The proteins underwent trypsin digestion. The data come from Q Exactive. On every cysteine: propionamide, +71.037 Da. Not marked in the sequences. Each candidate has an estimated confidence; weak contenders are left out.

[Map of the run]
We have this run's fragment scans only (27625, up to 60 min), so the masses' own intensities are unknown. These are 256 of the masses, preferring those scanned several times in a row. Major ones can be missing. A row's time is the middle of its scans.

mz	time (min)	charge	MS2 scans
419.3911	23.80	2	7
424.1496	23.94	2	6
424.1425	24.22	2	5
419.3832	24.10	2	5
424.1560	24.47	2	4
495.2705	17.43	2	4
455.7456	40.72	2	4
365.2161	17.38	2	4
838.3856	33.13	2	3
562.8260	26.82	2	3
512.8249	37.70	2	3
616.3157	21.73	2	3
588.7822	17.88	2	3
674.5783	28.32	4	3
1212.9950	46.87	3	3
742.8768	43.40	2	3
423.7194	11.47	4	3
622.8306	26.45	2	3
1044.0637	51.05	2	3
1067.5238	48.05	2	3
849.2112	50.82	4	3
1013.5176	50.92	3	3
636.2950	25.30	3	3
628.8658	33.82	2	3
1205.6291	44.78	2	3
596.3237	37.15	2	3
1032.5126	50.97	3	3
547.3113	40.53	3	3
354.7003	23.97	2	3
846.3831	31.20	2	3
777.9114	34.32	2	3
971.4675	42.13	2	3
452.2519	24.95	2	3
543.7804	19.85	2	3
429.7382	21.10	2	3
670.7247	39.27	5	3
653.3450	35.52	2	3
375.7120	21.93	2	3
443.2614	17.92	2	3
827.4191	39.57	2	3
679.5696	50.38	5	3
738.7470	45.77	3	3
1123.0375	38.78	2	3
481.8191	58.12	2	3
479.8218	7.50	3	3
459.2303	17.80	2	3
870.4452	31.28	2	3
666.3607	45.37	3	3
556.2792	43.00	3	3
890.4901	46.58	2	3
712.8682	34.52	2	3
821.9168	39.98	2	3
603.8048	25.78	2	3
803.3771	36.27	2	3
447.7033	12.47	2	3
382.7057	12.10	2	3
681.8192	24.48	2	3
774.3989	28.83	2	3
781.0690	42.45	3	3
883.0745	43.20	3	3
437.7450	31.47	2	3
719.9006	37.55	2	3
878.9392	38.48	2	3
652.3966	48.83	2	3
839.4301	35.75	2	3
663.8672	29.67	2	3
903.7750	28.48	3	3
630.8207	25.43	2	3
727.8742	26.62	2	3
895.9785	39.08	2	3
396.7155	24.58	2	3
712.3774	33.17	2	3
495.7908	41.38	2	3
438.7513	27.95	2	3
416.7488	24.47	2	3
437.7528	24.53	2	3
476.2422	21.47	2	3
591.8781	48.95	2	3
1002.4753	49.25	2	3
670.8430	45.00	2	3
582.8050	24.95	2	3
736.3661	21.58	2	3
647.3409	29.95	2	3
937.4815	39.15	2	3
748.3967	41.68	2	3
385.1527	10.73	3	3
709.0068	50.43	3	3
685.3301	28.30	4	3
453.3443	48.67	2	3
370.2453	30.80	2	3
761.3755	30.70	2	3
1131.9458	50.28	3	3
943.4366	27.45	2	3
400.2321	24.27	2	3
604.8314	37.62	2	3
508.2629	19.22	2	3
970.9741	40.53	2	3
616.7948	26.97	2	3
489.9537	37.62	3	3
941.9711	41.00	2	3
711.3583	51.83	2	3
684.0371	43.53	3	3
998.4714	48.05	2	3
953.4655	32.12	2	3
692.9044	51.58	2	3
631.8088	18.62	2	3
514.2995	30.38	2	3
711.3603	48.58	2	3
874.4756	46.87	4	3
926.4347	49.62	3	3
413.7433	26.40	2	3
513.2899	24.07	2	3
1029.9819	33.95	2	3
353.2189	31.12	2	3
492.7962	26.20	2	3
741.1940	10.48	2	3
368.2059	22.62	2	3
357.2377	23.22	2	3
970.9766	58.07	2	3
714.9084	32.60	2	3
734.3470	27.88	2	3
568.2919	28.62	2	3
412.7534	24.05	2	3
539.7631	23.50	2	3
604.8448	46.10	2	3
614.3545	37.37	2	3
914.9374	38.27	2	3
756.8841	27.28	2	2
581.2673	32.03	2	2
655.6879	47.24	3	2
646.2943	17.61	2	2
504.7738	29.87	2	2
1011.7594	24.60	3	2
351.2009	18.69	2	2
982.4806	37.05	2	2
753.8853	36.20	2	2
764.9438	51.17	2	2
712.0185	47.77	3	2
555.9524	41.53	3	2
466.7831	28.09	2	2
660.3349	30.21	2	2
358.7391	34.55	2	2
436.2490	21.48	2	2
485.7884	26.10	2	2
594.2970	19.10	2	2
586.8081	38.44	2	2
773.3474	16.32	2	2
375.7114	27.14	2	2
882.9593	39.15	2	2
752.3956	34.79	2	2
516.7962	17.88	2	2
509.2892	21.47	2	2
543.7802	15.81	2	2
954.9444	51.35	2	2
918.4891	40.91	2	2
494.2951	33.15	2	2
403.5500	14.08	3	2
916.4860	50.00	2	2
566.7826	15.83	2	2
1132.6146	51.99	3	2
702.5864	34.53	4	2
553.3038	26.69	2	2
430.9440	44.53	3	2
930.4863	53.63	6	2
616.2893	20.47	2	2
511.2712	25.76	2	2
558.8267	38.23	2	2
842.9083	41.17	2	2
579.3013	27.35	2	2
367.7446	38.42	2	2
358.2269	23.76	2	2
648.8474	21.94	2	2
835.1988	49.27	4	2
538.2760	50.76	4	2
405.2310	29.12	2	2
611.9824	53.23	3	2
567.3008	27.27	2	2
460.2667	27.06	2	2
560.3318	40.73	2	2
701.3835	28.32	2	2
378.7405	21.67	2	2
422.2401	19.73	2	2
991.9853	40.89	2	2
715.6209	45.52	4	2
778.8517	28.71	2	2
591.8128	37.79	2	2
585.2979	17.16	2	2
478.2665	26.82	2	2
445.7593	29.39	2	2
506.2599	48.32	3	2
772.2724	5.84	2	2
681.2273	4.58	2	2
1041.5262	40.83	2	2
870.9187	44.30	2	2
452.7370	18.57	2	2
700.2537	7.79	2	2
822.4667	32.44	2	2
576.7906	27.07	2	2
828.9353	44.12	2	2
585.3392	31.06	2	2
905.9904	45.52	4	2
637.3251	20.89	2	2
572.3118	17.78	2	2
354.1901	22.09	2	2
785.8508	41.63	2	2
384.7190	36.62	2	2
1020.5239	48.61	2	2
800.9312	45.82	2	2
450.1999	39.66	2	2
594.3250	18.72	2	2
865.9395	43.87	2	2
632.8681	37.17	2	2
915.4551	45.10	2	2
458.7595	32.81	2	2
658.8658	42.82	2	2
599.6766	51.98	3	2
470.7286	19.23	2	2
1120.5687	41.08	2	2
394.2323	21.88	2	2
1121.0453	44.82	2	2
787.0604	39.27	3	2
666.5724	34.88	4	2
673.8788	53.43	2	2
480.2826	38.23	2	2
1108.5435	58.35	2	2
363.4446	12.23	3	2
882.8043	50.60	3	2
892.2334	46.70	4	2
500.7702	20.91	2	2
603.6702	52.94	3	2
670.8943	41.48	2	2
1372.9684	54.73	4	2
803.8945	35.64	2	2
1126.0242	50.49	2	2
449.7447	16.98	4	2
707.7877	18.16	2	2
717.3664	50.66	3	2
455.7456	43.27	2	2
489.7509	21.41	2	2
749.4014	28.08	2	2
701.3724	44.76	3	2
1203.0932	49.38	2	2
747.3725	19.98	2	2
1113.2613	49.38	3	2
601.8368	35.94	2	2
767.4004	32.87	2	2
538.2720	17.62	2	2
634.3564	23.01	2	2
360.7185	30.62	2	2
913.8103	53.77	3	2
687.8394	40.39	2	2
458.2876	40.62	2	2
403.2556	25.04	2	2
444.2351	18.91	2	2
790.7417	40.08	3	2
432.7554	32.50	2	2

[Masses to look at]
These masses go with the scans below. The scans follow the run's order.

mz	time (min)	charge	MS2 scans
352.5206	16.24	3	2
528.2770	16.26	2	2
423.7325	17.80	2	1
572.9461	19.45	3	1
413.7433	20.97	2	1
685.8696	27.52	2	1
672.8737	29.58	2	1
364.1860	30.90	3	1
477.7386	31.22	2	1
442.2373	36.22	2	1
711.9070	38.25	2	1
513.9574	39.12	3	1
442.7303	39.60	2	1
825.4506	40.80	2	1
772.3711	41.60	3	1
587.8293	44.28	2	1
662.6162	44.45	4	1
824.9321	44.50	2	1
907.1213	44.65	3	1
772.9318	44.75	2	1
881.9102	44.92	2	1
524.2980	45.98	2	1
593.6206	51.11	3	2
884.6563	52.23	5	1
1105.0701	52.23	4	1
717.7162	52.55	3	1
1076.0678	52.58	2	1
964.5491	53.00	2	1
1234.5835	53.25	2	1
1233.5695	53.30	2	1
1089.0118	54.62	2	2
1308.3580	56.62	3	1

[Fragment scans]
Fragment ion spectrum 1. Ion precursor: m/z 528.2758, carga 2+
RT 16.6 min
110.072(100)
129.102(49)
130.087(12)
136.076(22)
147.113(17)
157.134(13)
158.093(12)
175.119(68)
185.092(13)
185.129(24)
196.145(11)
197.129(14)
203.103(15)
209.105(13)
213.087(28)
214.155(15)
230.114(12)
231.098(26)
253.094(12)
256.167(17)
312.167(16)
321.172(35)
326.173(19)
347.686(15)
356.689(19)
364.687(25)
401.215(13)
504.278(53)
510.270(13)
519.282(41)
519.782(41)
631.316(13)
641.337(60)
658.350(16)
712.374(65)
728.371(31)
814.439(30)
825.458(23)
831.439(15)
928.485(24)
Putative IDs:
1) ETIAHTVER | 90%
Labelled peaks: Imm-H at 110.072, IA-CO internal at 157.134, y1-NH3 at 158.093, y1 at 175.119, IA internal at 185.129, a2 at 203.103, AH internal at 209.105, b2-H2O at 213.087, b2 at 231.098, y5-H2O(2+) at 312.167, y5(2+) at 321.172, b3-H2O at 326.173, y6-H2O(2+) at 347.686, y6(2+) at 356.689, y4 at 504.278, y5 at 641.337, y6 at 712.374, y7 at 825.458

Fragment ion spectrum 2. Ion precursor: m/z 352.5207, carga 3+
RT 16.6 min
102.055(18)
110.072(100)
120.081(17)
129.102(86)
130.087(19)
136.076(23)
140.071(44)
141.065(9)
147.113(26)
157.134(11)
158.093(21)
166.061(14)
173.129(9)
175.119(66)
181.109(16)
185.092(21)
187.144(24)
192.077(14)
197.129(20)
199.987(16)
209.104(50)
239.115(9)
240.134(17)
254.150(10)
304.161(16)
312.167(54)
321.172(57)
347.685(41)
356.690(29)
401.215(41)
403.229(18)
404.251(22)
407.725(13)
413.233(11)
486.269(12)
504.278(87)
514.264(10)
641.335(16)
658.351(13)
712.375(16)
Same neutral mass as scan 1, at another charge and at about the same time. Shared peaks include that scan's y1, y4, y5, y5(2+), y6 and y6(2+).
Putative IDs:
1) ETIAHTVER | 99%
Labelled peaks: a1 at 102.055, Imm-H at 110.072, y1-NH3 at 158.093, y1 at 175.119, AH-CO internal at 181.109, AH internal at 209.104, HT internal at 239.115, y2 at 304.161, y5-H2O(2+) at 312.167, y5(2+) at 321.172, y6-H2O(2+) at 347.685, y6(2+) at 356.690, y3 at 403.229, y7(2+) at 413.233, y4-H2O at 486.269, y4 at 504.278, y5 at 641.335, y6 at 712.375

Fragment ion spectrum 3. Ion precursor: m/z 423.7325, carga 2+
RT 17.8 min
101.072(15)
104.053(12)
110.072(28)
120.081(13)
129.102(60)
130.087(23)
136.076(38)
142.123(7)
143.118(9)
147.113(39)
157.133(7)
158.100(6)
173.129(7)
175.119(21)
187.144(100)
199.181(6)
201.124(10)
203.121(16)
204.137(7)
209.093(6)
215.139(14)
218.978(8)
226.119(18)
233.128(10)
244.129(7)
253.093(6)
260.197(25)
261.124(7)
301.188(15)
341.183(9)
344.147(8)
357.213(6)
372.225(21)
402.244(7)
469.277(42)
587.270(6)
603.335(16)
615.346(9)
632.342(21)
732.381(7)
Putative IDs: no reliable match

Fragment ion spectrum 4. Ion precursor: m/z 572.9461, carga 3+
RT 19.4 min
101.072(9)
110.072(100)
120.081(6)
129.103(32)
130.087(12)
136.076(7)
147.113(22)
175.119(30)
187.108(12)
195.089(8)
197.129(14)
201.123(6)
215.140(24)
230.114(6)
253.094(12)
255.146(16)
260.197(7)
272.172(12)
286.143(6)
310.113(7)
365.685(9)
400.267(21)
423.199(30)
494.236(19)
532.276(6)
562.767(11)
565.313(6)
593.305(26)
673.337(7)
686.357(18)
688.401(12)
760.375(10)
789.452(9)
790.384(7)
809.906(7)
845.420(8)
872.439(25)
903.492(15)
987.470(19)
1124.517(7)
Putative IDs:
1) HGDIAVHDWGNDKPR | 99%
Labelled peaks: Imm-H at 110.072, y1 at 175.119, b2 at 195.089, HD internal at 253.094, y2-NH3 at 255.146, y2 at 272.172, GDI internal at 286.143, b3 at 310.113, b7(2+) at 365.685, y3 at 400.267, b4 at 423.199, b5 at 494.236, y9(2+) at 562.767, a6 at 565.313, b6 at 593.305, y6 at 686.357, y14(2+) at 790.384, y7 at 872.439, y8 at 987.470, y9 at 1124.517

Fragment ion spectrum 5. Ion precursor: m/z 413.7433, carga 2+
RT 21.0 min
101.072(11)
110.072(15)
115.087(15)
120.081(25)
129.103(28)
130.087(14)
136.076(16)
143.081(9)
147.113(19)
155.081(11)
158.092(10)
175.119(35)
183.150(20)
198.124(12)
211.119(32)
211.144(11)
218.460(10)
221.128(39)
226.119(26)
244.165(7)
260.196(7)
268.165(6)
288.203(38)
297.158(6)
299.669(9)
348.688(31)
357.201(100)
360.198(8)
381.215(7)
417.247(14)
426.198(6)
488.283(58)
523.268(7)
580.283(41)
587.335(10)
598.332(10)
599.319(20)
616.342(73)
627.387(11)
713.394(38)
Putative IDs:
1) LPQAEIR | 98%
Labelled peaks: Imm-Q at 101.072, y1-NH3 at 158.092, y1 at 175.119, a2 at 183.150, PQ-CO internal at 198.124, b2 at 211.144, PQ internal at 226.119, y2 at 288.203, PQA internal at 297.158, y5-H2O(2+) at 299.669, y6-NH3(2+) at 348.688, y6(2+) at 357.201, y3 at 417.247, PQAE internal at 426.198, y4 at 488.283, y5-H2O at 598.332, y5-NH3 at 599.319, y5 at 616.342, y6 at 713.394

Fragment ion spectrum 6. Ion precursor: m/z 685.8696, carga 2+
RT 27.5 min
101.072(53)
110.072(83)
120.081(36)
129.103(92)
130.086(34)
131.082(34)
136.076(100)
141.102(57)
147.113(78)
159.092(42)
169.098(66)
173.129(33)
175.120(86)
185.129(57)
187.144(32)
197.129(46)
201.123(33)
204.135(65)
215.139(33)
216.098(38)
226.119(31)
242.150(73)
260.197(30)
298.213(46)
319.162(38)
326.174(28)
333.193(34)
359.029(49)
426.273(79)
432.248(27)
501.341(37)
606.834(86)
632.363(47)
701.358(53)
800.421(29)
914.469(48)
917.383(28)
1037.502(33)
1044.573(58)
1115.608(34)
Putative IDs:
1) SAPAGQQVSLLDGK | 99%
Labelled peaks: Imm-Q at 101.072, y1-H2O at 129.103, y1-NH3 at 130.086, a2 at 131.082, y1 at 147.113, y2 at 204.135, PAG internal at 226.119, y3 at 319.162, y4 at 432.248, y12(2+) at 606.834, y6 at 632.363, y10 at 1044.573, y11 at 1115.608

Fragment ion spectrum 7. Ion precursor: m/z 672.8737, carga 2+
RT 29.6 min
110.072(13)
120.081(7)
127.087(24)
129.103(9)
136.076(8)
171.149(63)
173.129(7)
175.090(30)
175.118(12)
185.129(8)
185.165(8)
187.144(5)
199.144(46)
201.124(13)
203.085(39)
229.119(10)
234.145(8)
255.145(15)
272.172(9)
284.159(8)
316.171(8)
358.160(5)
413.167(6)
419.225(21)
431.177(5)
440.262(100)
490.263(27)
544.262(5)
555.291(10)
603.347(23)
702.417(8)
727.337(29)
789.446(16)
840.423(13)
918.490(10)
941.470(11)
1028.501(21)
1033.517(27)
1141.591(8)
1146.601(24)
Putative IDs:
1) VVIDESVIAGQSK | 99%
Labelled peaks: y1-H2O at 129.103, a2 at 171.149, b2 at 199.144, y2 at 234.145, IDE internal at 358.160, y4 at 419.225, DESV internal at 431.177, y5 at 490.263, y6 at 603.347, y7 at 702.417, y8 at 789.446, y9 at 918.490, y10 at 1033.517, y11 at 1146.601

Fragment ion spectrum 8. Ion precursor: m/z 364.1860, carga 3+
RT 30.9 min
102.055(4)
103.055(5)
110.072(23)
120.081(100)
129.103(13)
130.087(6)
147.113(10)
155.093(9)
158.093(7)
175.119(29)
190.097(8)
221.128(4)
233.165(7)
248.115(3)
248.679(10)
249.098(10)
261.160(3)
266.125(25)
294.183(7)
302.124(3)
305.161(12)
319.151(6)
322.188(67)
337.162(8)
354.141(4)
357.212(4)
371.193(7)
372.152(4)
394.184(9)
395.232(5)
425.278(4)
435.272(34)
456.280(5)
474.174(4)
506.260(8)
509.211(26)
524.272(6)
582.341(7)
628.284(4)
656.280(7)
Putative IDs:
1) (ac)-M(ox)YRFLFR | 40%
Labelled peaks: Imm-F at 120.081, y1-NH3 at 158.093, y1 at 175.119, FL-CO internal at 233.165, FL internal at 261.160, y2-NH3 at 305.161, y2 at 322.188, y3 at 435.272, y4 at 582.341, b4 at 656.280
Probable co-eluting peptide: LKDVLETFK [z=3] - y1 at 147.113, y2 at 294.183, b3 at 357.212, y3 at 395.232, b4 at 456.280, y4 at 524.272

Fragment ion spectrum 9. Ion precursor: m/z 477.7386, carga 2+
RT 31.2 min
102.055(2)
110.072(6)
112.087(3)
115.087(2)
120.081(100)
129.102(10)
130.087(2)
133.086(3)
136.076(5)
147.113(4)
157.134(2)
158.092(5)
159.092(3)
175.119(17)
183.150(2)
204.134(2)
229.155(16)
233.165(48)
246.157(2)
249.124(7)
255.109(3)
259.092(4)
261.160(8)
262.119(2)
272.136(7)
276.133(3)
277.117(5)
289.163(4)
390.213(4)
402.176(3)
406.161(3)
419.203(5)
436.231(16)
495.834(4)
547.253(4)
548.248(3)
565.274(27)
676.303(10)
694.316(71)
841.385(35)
Putative IDs:
1) LFEEFNR | 99%
Labelled peaks: Imm-E at 102.055, Imm-R-NH3 at 112.087, Imm-F at 120.081, y1-NH3 at 158.092, y1 at 175.119, a2 at 233.165, FE-CO internal at 249.124, EE internal at 259.092, b2 at 261.160, FN internal at 262.119, y2-NH3 at 272.136, FE internal at 277.117, y2 at 289.163, FEE internal at 406.161, y3-NH3 at 419.203, y3 at 436.231, y4-NH3 at 548.248, y4 at 565.274, y5-H2O at 676.303, y5 at 694.316, y6 at 841.385

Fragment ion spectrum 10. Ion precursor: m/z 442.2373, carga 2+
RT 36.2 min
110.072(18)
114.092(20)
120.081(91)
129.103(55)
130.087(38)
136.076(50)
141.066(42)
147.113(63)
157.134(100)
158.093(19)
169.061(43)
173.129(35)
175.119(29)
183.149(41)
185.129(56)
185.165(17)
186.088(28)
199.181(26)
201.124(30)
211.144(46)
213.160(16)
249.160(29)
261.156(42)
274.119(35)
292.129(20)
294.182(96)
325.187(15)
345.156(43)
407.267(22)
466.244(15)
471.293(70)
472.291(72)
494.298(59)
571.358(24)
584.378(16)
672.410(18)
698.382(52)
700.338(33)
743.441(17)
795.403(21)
Putative IDs:
1) ANGFSIFK | 99%
Labelled peaks: Imm-F at 120.081, y1-H2O at 129.103, y1-NH3 at 130.087, y1 at 147.113, a2 at 158.093, b2-NH3 at 169.061, b2 at 186.088, GFS-H2O internal at 274.119, GFS internal at 292.129, y2 at 294.182, y3 at 407.267, y4 at 494.298, y6 at 698.382, y7-NH3 at 795.403

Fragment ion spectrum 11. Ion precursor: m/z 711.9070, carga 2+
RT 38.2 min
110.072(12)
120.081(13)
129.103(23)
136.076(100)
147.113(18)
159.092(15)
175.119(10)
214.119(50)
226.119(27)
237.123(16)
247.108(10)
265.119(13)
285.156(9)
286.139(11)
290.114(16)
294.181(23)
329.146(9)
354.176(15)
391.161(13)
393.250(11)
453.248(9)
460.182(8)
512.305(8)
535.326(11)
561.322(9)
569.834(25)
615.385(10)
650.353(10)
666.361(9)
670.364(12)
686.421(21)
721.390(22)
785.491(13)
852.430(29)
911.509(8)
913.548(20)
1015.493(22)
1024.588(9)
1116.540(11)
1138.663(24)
Putative IDs:
1) GGVAPQQVAAAIAAAK | 90%
Labelled peaks: y1-H2O at 129.103, y1 at 147.113, b3 at 214.119, b4 at 285.156, PQQ internal at 354.176, y9(2+) at 393.250, PQQV internal at 453.248, y12-NH3(2+) at 561.322, y12(2+) at 569.834, y7 at 615.385, y8 at 686.421, y9 at 785.491, y10 at 913.548, y11-NH3 at 1024.588, y12 at 1138.663
Probable co-eluting peptide: GSYTYMADAAVFK [z=2] - y2 at 294.181, y5 at 535.326, y6 at 650.353, y7 at 721.390, y8 at 852.430, y9 at 1015.493, y10 at 1116.540

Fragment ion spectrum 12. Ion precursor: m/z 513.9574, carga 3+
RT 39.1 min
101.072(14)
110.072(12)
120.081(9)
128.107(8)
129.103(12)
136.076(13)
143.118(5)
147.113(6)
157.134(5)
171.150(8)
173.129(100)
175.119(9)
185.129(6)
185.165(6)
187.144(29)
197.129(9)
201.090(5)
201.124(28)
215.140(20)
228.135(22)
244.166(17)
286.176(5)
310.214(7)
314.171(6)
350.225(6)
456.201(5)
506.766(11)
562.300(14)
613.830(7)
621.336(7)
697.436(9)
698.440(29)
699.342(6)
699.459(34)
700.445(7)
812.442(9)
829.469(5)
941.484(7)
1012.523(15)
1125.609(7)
Putative IDs:
1) TVITLAELHGFNPK | 99%
Labelled peaks: Imm-H at 110.072, Imm-F at 120.081, y1-H2O at 129.103, y1 at 147.113, LA-CO internal at 157.134, a2 at 173.129, LA internal at 185.129, IT-CO internal at 187.144, IT-H2O internal at 197.129, b2 at 201.124, IT internal at 215.140, y2 at 244.166, TLA internal at 286.176, LAE internal at 314.171, HGFN internal at 456.201, y9(2+) at 506.766, y5 at 562.300, y11(2+) at 613.830, y7 at 812.442, y8 at 941.484, y9 at 1012.523, y10 at 1125.609

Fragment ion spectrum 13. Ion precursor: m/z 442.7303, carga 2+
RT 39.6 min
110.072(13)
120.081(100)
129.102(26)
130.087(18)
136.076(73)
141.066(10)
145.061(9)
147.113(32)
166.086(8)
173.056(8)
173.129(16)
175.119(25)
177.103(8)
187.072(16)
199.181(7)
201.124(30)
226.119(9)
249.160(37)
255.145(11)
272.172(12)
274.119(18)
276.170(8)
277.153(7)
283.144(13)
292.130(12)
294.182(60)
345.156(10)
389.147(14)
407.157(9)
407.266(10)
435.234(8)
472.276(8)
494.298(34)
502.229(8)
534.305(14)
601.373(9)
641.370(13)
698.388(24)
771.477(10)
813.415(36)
Compared with scan 10, this peptide measures about 0.99 Da heavier. Recurring here: that scan's y1, y2, y3, y4 and y6. Shifted by that mass: scan 10's b2 to 187.072.
Putative IDs:
1) AN(deam)GFSIFK | 99%
Labelled peaks: Imm-F at 120.081, y1-H2O at 129.102, y1-NH3 at 130.087, N(deam)G-CO internal at 145.061, y1 at 147.113, N(deam)G internal at 173.056, SI-CO internal at 173.129, b2 at 187.072, SI internal at 201.124, GFS-H2O internal at 274.119, y2-H2O at 276.170, y2-NH3 at 277.153, GFS internal at 292.130, y2 at 294.182, N(deam)GFS internal at 407.157, y3 at 407.266, y4 at 494.298, y5 at 641.370, y6 at 698.388, y7 at 813.415

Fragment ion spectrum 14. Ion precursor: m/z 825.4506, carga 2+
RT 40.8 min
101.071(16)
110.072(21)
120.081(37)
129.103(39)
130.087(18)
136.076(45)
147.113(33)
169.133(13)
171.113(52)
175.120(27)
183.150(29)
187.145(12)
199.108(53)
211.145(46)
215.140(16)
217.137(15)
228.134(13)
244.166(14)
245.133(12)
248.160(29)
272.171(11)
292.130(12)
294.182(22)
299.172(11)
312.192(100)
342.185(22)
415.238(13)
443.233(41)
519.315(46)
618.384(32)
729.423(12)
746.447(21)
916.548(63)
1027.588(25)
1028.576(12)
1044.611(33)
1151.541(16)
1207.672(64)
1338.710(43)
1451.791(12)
Putative IDs:
1) TPLMYQGLQVGTLTK | 99%
Labelled peaks: Imm-Q at 101.071, y1-H2O at 129.103, y1-NH3 at 130.087, Imm-Y at 136.076, y1 at 147.113, a2 at 171.113, PL-CO internal at 183.150, TL-CO internal at 187.145, b2 at 199.108, PL internal at 211.145, TL internal at 215.140, LM-CO internal at 217.137, QV internal at 228.134, LM internal at 245.133, y2 at 248.160, YQ internal at 292.130, b3-H2O at 294.182, QGL internal at 299.172, b3 at 312.192, PLM internal at 342.185, a4 at 415.238, b4 at 443.233, y5 at 519.315, y6 at 618.384, y7 at 746.447, y9 at 916.548, y10-NH3 at 1027.588, y10 at 1044.611, y11 at 1207.672, y12 at 1338.710, y13 at 1451.791

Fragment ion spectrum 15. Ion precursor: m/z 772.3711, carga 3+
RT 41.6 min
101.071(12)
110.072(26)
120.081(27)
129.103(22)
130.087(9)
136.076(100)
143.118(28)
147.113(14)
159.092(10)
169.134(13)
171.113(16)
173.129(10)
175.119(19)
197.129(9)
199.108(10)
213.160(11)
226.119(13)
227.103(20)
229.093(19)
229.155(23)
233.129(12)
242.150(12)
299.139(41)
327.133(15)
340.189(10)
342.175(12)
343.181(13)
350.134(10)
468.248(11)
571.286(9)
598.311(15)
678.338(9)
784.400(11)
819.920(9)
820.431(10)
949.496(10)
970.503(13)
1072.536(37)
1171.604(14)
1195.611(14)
Putative IDs:
1) YYADYPELQVGGPTYHWVR as its M+1 isotope | 85%
Labelled peaks: Imm-Q at 101.071, Imm-H at 110.072, Imm-Y at 136.076, Imm-W at 159.092, y1 at 175.119, a2 at 299.139, b2 at 327.133, PEL internal at 340.189, QVGG internal at 342.175, YAD internal at 350.134, PELQ internal at 468.248, y14(2+) at 819.920, y9 at 1072.536, y10 at 1171.604

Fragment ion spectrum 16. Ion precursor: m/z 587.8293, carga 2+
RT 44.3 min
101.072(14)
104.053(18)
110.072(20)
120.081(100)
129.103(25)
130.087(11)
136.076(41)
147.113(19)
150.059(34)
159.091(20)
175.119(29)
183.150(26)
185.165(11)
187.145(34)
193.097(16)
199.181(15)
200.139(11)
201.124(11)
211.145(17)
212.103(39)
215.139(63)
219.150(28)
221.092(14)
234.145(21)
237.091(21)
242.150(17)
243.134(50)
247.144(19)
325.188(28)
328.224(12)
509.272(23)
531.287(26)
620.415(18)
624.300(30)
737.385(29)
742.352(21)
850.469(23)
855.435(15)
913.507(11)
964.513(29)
Putative IDs:
1) LPNLLDFQSK | 99%
Labelled peaks: Imm-Q at 101.072, Imm-F at 120.081, y1-H2O at 129.103, y1-NH3 at 130.087, y1 at 147.113, a2 at 183.150, b2 at 211.145, y2 at 234.145, b3 at 325.188, y4 at 509.272, y9(2+) at 531.287, y5 at 624.300, y6 at 737.385, y7 at 850.469, y8 at 964.513

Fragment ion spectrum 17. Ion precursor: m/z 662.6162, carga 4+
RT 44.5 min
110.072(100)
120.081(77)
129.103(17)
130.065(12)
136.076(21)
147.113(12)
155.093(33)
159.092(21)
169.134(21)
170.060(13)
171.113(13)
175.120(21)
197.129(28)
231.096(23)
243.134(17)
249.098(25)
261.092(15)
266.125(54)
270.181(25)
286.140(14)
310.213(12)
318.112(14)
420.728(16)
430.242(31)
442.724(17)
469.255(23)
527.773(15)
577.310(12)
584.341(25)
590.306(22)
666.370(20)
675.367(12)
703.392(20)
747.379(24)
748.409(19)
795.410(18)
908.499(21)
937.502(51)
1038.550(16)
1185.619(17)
Putative IDs:
1) HQPEIAAHLGVPVIFTPHLGNFPR | 99%
Labelled peaks: Imm-H at 110.072, Imm-F at 120.081, VP-CO internal at 169.134, LG internal at 171.113, y1 at 175.120, VP internal at 197.129, EI internal at 243.134, b2-NH3 at 249.098, b2 at 266.125, LGV internal at 270.181, PVI internal at 310.213, y7(2+) at 420.728, b8(2+) at 442.724, y8(2+) at 469.255, b10(2+) at 527.773, b11(2+) at 577.310, y5 at 590.306, b13-H2O(2+) at 666.370, b13(2+) at 675.367, y6 at 703.392, b7 at 747.379, y8 at 937.502, y9 at 1038.550, y10 at 1185.619

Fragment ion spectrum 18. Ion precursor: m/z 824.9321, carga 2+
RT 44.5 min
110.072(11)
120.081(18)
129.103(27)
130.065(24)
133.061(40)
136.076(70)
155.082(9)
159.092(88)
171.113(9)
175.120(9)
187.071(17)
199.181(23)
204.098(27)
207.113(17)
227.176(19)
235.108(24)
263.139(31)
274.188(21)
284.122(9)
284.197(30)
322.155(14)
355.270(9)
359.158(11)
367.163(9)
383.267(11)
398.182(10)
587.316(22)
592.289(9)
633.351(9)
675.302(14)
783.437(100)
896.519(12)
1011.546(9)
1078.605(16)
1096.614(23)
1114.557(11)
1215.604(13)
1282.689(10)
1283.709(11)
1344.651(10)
Putative IDs:
1) LGIVKPWNSTWYAN | 99%
Labelled peaks: y1 at 133.061, Imm-Y at 136.076, Imm-W at 159.092, b2 at 171.113, y2-NH3 at 187.071, y2 at 204.098, YA-CO internal at 207.113, YA internal at 235.108, b3 at 284.197, a4 at 355.270, y3 at 367.163, b4 at 383.267, PWN internal at 398.182, b10-H2O at 1078.605, b10 at 1096.614, b11 at 1282.689

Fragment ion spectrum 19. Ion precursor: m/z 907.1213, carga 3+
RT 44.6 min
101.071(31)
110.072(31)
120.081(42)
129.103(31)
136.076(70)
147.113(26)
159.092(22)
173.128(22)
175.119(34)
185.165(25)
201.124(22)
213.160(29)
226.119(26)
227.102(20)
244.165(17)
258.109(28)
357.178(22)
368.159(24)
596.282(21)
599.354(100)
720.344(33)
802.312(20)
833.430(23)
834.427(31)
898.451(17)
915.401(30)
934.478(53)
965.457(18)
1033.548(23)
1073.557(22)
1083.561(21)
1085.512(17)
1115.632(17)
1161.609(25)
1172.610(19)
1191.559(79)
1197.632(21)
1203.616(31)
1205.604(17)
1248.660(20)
Putative IDs:
1) VLVNSPQVATYDLQPEMSAAELTDK | 90%
Labelled peaks: Imm-Q at 101.071, y1-H2O at 129.103, Imm-Y at 136.076, y1 at 147.113, a2 at 185.165, b2 at 213.160, DLQ internal at 357.178, y11(2+) at 596.282, y8 at 834.427, y9 at 965.457, y11 at 1191.559

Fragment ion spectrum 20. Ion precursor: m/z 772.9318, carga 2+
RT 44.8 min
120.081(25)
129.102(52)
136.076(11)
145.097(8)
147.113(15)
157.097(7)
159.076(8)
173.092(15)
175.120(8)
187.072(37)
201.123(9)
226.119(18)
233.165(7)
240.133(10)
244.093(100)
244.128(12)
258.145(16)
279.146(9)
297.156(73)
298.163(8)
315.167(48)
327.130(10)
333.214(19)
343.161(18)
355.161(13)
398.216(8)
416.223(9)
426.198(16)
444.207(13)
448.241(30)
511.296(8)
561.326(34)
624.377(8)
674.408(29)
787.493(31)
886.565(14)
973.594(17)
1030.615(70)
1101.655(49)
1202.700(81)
Putative IDs:
1) ADGVTAGSVLLLDSVK | 99%
Labelled peaks: y1-H2O at 129.102, TA-CO internal at 145.097, y1 at 147.113, GV internal at 157.097, a2 at 159.076, TA internal at 173.092, b2 at 187.072, VT internal at 201.123, GSV-H2O internal at 226.119, GVT-H2O internal at 240.133, b3 at 244.093, GSV internal at 244.128, GVT internal at 258.145, a4 at 315.167, y3 at 333.214, b4 at 343.161, b5-H2O at 426.198, b5 at 444.207, y4 at 448.241, y5 at 561.326, y6 at 674.408, y7 at 787.493, y8 at 886.565, y9 at 973.594, y10 at 1030.615, y11 at 1101.655, y12 at 1202.700

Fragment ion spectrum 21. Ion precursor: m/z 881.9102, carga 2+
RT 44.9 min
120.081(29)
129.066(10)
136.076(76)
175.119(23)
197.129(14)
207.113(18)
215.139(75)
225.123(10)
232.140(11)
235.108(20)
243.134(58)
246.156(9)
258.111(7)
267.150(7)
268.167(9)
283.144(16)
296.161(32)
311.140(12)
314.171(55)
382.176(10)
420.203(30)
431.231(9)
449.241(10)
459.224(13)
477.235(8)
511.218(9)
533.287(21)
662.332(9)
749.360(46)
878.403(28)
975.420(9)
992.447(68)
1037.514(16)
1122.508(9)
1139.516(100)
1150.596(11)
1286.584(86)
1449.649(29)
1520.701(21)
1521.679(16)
Putative IDs:
1) EIAYFFNESEICAR | 99%
Labelled peaks: Imm-F at 120.081, Imm-Y at 136.076, y1 at 175.119, AY-CO internal at 207.113, a2 at 215.139, b2-H2O at 225.123, AY internal at 235.108, b2 at 243.134, y2 at 246.156, YF-CO internal at 283.144, b3-H2O at 296.161, YF internal at 311.140, b3 at 314.171, AYF internal at 382.176, y3 at 420.203, a4 at 449.241, b4-H2O at 459.224, b4 at 477.235, y4 at 533.287, y5 at 662.332, y6 at 749.360, y7 at 878.403, y8-NH3 at 975.420, y8 at 992.447, y9 at 1139.516, y10 at 1286.584, y11 at 1449.649

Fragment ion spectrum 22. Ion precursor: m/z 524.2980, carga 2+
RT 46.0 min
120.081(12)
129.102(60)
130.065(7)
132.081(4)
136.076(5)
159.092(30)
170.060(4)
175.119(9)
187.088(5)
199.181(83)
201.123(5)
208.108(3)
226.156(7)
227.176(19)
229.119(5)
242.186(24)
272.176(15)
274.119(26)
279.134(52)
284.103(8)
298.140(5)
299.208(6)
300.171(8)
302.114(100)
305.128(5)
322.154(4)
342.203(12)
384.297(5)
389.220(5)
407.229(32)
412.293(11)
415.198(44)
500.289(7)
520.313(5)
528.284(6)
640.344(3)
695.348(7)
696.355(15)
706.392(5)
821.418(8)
Putative IDs:
1) ILDWIKPY | 80%
2) IIDWIKPY | 20%
The sequence fits with Ile and with Leu.
Labelled peaks for the leading candidate: Imm-Y at 136.076, Imm-W at 159.092, a2 at 199.181, b2 at 227.176, y2 at 279.134, b3 at 342.203, y3-H2O at 389.220, y3 at 407.229, LDW internal at 415.198, a4 at 500.289, y4 at 520.313, b4 at 528.284, y5 at 706.392, y6 at 821.418

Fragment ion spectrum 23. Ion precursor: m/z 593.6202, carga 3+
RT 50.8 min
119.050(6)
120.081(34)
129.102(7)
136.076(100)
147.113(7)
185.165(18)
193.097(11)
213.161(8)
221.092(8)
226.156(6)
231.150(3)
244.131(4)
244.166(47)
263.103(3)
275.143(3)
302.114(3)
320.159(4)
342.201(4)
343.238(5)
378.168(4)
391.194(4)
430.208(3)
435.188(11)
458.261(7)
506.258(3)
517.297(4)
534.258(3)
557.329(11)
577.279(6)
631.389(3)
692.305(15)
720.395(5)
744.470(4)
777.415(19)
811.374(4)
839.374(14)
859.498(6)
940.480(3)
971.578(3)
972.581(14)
Putative IDs:
1) KDWFDFYGYVDVPK | 99%
Labelled peaks: Imm-F at 120.081, y1-H2O at 129.102, Imm-Y at 136.076, y1 at 147.113, YG-CO internal at 193.097, YG internal at 221.092, y2-H2O at 226.156, b2 at 244.131, y2 at 244.166, FD internal at 263.103, DW internal at 302.114, GYV internal at 320.159, y3 at 343.238, YVD internal at 378.168, b3 at 430.208, GYVD internal at 435.188, y4 at 458.261, y5 at 557.329, b4 at 577.279, b5 at 692.305, y6 at 720.395, y7 at 777.415, a6 at 811.374, b6 at 839.374, y8 at 940.480

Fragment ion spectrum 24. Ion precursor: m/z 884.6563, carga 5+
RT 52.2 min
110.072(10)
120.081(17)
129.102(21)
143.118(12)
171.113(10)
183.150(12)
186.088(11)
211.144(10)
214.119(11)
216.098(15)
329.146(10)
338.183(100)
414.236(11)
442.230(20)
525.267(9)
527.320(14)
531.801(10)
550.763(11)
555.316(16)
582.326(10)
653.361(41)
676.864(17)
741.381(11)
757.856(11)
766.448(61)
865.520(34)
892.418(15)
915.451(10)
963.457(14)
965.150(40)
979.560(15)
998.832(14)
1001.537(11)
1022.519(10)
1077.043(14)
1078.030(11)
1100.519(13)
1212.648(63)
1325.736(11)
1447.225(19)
Putative IDs:
1) KPDGALAIVNTSNAATPLTGEDKPLLTVDVWEHAYYIDYR as its M+2 isotope | 90%
Labelled peaks: Imm-H at 110.072, PL-CO internal at 183.150, NA internal at 186.088, PL internal at 211.144, VN internal at 214.119, NT internal at 216.098, y2 at 338.183, PDGALA internal at 525.267, b11-H2O(2+) at 531.801, y8(2+) at 550.763, b6 at 582.326, b7 at 653.361, b14(2+) at 676.864, y11(2+) at 757.856, b8 at 766.448, b9 at 865.520, y6 at 892.418, y7 at 963.457, y24(3+) at 965.150, b10 at 979.560, y25(3+) at 998.832, b30(3+) at 1001.537, y26(3+) at 1022.519, y17(2+) at 1077.043, y8 at 1100.519, y24(2+) at 1447.225

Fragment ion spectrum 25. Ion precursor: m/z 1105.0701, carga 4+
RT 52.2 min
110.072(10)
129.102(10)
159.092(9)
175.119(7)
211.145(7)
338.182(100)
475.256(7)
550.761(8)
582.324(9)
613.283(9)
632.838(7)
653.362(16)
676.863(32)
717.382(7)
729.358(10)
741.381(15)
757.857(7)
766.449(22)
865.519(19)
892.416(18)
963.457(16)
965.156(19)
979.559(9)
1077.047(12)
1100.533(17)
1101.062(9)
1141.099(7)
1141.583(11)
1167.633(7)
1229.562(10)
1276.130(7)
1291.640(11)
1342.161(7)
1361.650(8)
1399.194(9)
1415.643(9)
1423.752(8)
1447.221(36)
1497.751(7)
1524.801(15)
Putative IDs:
1) KPDGALAIVNTSNAATPLTGEDKPLLTVDVWEHAYYIDYR | 99%
Labelled peaks: Imm-H at 110.072, Imm-W at 159.092, y1 at 175.119, PL internal at 211.145, y2 at 338.182, y8(2+) at 550.761, b6 at 582.324, PLTGED internal at 613.283, b13-NH3(2+) at 632.838, b7 at 653.362, b14(2+) at 676.863, y5 at 729.358, y11(2+) at 757.857, b8 at 766.449, b9 at 865.519, y6 at 892.416, y7 at 963.457, y24(3+) at 965.156, b10 at 979.559, y17(2+) at 1077.047, y8 at 1100.533, y18(2+) at 1141.099, b12 at 1167.633, y9 at 1229.562, y21(2+) at 1291.640, y22(2+) at 1342.161, y10 at 1415.643, b15 at 1423.752, y24(2+) at 1447.221, y25(2+) at 1497.751, b16 at 1524.801

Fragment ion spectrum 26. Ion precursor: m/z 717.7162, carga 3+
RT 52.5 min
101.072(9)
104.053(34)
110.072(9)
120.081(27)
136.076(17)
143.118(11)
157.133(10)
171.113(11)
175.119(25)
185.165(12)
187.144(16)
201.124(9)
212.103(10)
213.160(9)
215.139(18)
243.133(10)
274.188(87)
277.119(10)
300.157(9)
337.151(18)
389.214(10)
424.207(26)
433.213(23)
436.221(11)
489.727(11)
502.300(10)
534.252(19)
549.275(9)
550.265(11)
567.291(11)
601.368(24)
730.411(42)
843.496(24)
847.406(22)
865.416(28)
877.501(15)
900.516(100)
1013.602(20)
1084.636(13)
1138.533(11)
Putative IDs:
1) QPQVNPNSMAALGIEVIDVR | 99%
Labelled peaks: a1 at 101.072, Imm-M at 104.053, LG-CO internal at 143.118, LG internal at 171.113, y1 at 175.119, VI-CO internal at 185.165, NP internal at 212.103, VI internal at 213.160, IE-CO internal at 215.139, IE internal at 243.133, y2 at 274.188, GIE internal at 300.157, b3-NH3 at 337.151, y3 at 389.214, b4-NH3 at 436.221, y4 at 502.300, b5-H2O at 549.275, b5-NH3 at 550.265, b5 at 567.291, y5 at 601.368, y6 at 730.411, y7 at 843.496, b8-H2O at 847.406, b8 at 865.416, y8 at 900.516, y9 at 1013.602, y10 at 1084.636, b11 at 1138.533

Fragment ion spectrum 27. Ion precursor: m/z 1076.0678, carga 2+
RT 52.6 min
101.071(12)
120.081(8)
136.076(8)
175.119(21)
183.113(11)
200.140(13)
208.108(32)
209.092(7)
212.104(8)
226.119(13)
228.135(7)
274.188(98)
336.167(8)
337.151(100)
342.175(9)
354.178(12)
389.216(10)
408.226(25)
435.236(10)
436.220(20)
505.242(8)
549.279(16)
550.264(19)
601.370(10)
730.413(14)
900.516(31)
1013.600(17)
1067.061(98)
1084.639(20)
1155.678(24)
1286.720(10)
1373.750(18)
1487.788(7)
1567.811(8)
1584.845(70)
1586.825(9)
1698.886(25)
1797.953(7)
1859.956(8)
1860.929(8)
The same neutral mass as scan 26, in a different charge state and at about the same time. Recurring here: that scan's y1, y2, y3, y5, y6, y8, y9 and y10.
Putative IDs:
1) QPQVNPNSMAALGIEVIDVR | 99%
Labelled peaks: a1 at 101.071, y1 at 175.119, QV-CO internal at 200.140, b2-H2O at 208.108, b2-NH3 at 209.092, NP internal at 212.104, b2 at 226.119, QV internal at 228.135, y2 at 274.188, b3-H2O at 336.167, b3-NH3 at 337.151, QVN internal at 342.175, b3 at 354.178, y3 at 389.216, b4-H2O at 435.236, b4-NH3 at 436.220, b5-H2O at 549.279, b5-NH3 at 550.264, y5 at 601.370, y6 at 730.413, y8 at 900.516, y9 at 1013.600, precursor-H2O(2+) at 1067.061, y10 at 1084.639, y11 at 1155.678, y12 at 1286.720, y13 at 1373.750, y14 at 1487.788, y15-NH3 at 1567.811, y15 at 1584.845, y16 at 1698.886, y17 at 1797.953, b18-NH3 at 1860.929

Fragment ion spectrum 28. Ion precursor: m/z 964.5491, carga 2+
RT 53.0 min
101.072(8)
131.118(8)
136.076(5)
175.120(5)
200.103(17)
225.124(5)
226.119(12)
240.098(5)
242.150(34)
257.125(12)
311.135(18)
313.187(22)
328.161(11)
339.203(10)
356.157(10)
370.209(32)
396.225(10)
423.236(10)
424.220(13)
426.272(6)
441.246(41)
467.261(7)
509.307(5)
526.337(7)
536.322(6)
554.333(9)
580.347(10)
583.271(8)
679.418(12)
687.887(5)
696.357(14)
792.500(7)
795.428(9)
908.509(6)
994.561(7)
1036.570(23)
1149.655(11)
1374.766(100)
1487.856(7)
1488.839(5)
Putative IDs:
1) IQQALPQIGALVLSDYAK | 99%
Labelled peaks: Imm-Q at 101.072, Imm-Y at 136.076, QA internal at 200.103, b2-NH3 at 225.124, PQ internal at 226.119, b2 at 242.150, QQ internal at 257.125, QAL internal at 313.187, QQA internal at 328.161, LPQ internal at 339.203, b3 at 370.209, PQIG internal at 396.225, b4-H2O at 423.236, b4-NH3 at 424.220, b4 at 441.246, PQIGA internal at 467.261, a5 at 526.337, b5-H2O at 536.322, b5 at 554.333, PQIGAL internal at 580.347, y5 at 583.271, y13(2+) at 687.887, y6 at 696.357, y7 at 795.428, y8 at 908.509, y10 at 1036.570, y11 at 1149.655, y13 at 1374.766, y14 at 1487.856

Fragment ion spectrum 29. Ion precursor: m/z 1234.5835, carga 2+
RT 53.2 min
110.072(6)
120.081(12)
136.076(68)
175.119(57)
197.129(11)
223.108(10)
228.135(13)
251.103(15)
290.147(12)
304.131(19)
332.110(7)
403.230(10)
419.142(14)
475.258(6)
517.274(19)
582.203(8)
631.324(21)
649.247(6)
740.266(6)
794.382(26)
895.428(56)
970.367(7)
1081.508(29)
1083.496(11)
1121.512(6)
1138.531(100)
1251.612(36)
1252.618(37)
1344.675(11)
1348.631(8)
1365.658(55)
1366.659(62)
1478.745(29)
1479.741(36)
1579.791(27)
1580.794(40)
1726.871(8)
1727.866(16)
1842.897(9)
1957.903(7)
Putative IDs:
1) ASYSTDDFTLNLGWTYNNLDR as its M+2 isotope | 90%
Labelled peaks: Imm-F at 120.081, Imm-Y at 136.076, y1 at 175.119, SY-CO internal at 223.108, LN internal at 228.135, SY internal at 251.103, y2 at 290.147, b3-H2O at 304.131, TDD internal at 332.110, y3 at 403.230, STDD internal at 419.142, y4 at 517.274, y5 at 631.324, y6 at 794.382, y7 at 895.428, y8 at 1081.508, y9-NH3 at 1121.512, y9 at 1138.531, y10 at 1251.612, y10 isotope at 1252.618, y11-NH3 at 1348.631, y11 at 1365.658, y11 isotope at 1366.659, y12 at 1478.745, y12 isotope at 1479.741, y13 at 1579.791, y13 isotope at 1580.794, y14 at 1726.871, y14 isotope at 1727.866

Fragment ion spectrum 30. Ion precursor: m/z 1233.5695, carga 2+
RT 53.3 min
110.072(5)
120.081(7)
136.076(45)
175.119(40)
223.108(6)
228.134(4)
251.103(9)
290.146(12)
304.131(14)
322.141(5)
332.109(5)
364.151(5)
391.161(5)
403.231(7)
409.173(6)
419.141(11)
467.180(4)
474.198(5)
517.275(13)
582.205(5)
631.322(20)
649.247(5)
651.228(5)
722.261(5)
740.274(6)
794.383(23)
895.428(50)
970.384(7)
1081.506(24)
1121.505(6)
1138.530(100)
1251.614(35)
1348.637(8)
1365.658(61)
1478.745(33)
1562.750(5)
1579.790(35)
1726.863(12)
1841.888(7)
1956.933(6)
Putative IDs:
1) ASYSTDDFTLNLGWTYNNLDR | 99%
Labelled peaks: Imm-F at 120.081, Imm-Y at 136.076, y1 at 175.119, SY-CO internal at 223.108, LN internal at 228.134, SY internal at 251.103, y2 at 290.146, b3-H2O at 304.131, b3 at 322.141, TDD internal at 332.109, DFT internal at 364.151, b4-H2O at 391.161, y3 at 403.231, b4 at 409.173, STDD internal at 419.141, YSTD internal at 467.180, y4 at 517.275, y5 at 631.322, b7-H2O at 722.261, b7 at 740.274, y6 at 794.383, y7 at 895.428, b9-H2O at 970.384, y8 at 1081.506, y9-NH3 at 1121.505, y9 at 1138.530, y10 at 1251.614, y11-NH3 at 1348.637, y11 at 1365.658, y12 at 1478.745, y13 at 1579.790, y14 at 1726.863, y15 at 1841.888

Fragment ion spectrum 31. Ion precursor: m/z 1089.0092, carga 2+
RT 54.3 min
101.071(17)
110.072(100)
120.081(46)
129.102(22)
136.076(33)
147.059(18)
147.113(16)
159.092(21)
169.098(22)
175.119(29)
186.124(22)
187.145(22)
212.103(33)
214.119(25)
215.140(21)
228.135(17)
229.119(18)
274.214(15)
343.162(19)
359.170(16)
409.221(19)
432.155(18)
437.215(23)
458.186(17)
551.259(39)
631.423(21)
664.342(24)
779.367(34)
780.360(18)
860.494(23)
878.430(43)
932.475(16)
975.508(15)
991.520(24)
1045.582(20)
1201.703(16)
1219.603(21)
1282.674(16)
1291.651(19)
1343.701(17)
Putative IDs:
1) CEQGIENLMDEEAEAIIAK | 50%
Labelled peaks: Imm-Q at 101.071, y1-H2O at 129.102, a1 at 147.059, y1 at 147.113, b3 at 432.155, y14-H2O(2+) at 779.367, y11 at 1219.603

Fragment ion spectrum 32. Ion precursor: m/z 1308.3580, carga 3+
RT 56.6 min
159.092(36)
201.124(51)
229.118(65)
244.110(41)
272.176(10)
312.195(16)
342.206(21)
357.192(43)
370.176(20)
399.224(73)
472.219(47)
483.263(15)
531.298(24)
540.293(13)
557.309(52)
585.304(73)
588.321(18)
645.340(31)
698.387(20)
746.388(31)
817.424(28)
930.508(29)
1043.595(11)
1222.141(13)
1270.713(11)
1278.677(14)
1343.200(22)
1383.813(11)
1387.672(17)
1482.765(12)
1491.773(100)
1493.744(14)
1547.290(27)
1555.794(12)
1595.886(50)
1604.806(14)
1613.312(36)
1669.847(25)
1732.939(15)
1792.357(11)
Putative IDs:
1) DIIGWIDQPTVELSNQLMHHPDINLILATGGPGMVK | 90%
Labelled peaks: Imm-W at 159.092, a2 at 201.124, b2 at 229.118, GW internal at 244.110, b3 at 342.206, IGW internal at 357.192, b4 at 399.224, GWID internal at 472.219, y5 at 531.298, a5 at 557.309, b5 at 585.304, y6 at 588.321, y7 at 645.340, b6 at 698.387, y8 at 746.388, y9 at 817.424, y10 at 930.508, y11 at 1043.595, y23(2+) at 1222.141, y13 at 1270.713, y24(2+) at 1278.677, y25(2+) at 1343.200, y14 at 1383.813, y28-H2O(2+) at 1482.765, y28(2+) at 1491.773, y29-NH3(2+) at 1547.290, y16 at 1595.886, y30-NH3(2+) at 1604.806, y30(2+) at 1613.312, y17 at 1732.939

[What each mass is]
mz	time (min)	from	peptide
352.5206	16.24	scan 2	ETIAHTVER
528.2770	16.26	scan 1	ETIAHTVER
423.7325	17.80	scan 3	unknown
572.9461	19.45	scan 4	HGDIAVHDWGNDKPR
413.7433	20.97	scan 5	LPQAEIR
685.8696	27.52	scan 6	SAPAGQQVSLLDGK
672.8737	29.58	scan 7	VVIDESVIAGQSK
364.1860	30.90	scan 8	(ac)-M(ox)YRFLFR (only a guess)
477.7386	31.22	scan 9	LFEEFNR
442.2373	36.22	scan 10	ANGFSIFK
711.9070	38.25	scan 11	GGVAPQQVAAAIAAAK
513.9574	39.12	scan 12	TVITLAELHGFNPK
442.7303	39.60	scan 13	AN(deam)GFSIFK
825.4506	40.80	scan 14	TPLMYQGLQVGTLTK
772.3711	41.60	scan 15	YYADYPELQVGGPTYHWVR as its M+1 isotope
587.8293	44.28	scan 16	LPNLLDFQSK
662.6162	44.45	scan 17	HQPEIAAHLGVPVIFTPHLGNFPR
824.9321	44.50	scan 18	LGIVKPWNSTWYAN
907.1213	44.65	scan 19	VLVNSPQVATYDLQPEMSAAELTDK
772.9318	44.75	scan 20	ADGVTAGSVLLLDSVK
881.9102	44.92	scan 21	EIAYFFNESEICAR
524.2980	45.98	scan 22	ILDWIKPY (I or L uncertain)
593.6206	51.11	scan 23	KDWFDFYGYVDVPK
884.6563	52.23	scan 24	KPDGALAIVNTSNAATPLTGEDKPLLTVDVWEHAYYIDYR as its M+2 isotope
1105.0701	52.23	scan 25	KPDGALAIVNTSNAATPLTGEDKPLLTVDVWEHAYYIDYR
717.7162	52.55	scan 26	QPQVNPNSMAALGIEVIDVR
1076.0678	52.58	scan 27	QPQVNPNSMAALGIEVIDVR
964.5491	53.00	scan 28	IQQALPQIGALVLSDYAK
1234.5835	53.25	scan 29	ASYSTDDFTLNLGWTYNNLDR as its M+2 isotope
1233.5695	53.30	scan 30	ASYSTDDFTLNLGWTYNNLDR
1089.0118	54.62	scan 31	CEQGIENLMDEEAEAIIAK (uncertain)
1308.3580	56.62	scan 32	DIIGWIDQPTVELSNQLMHHPDINLILATGGPGMVK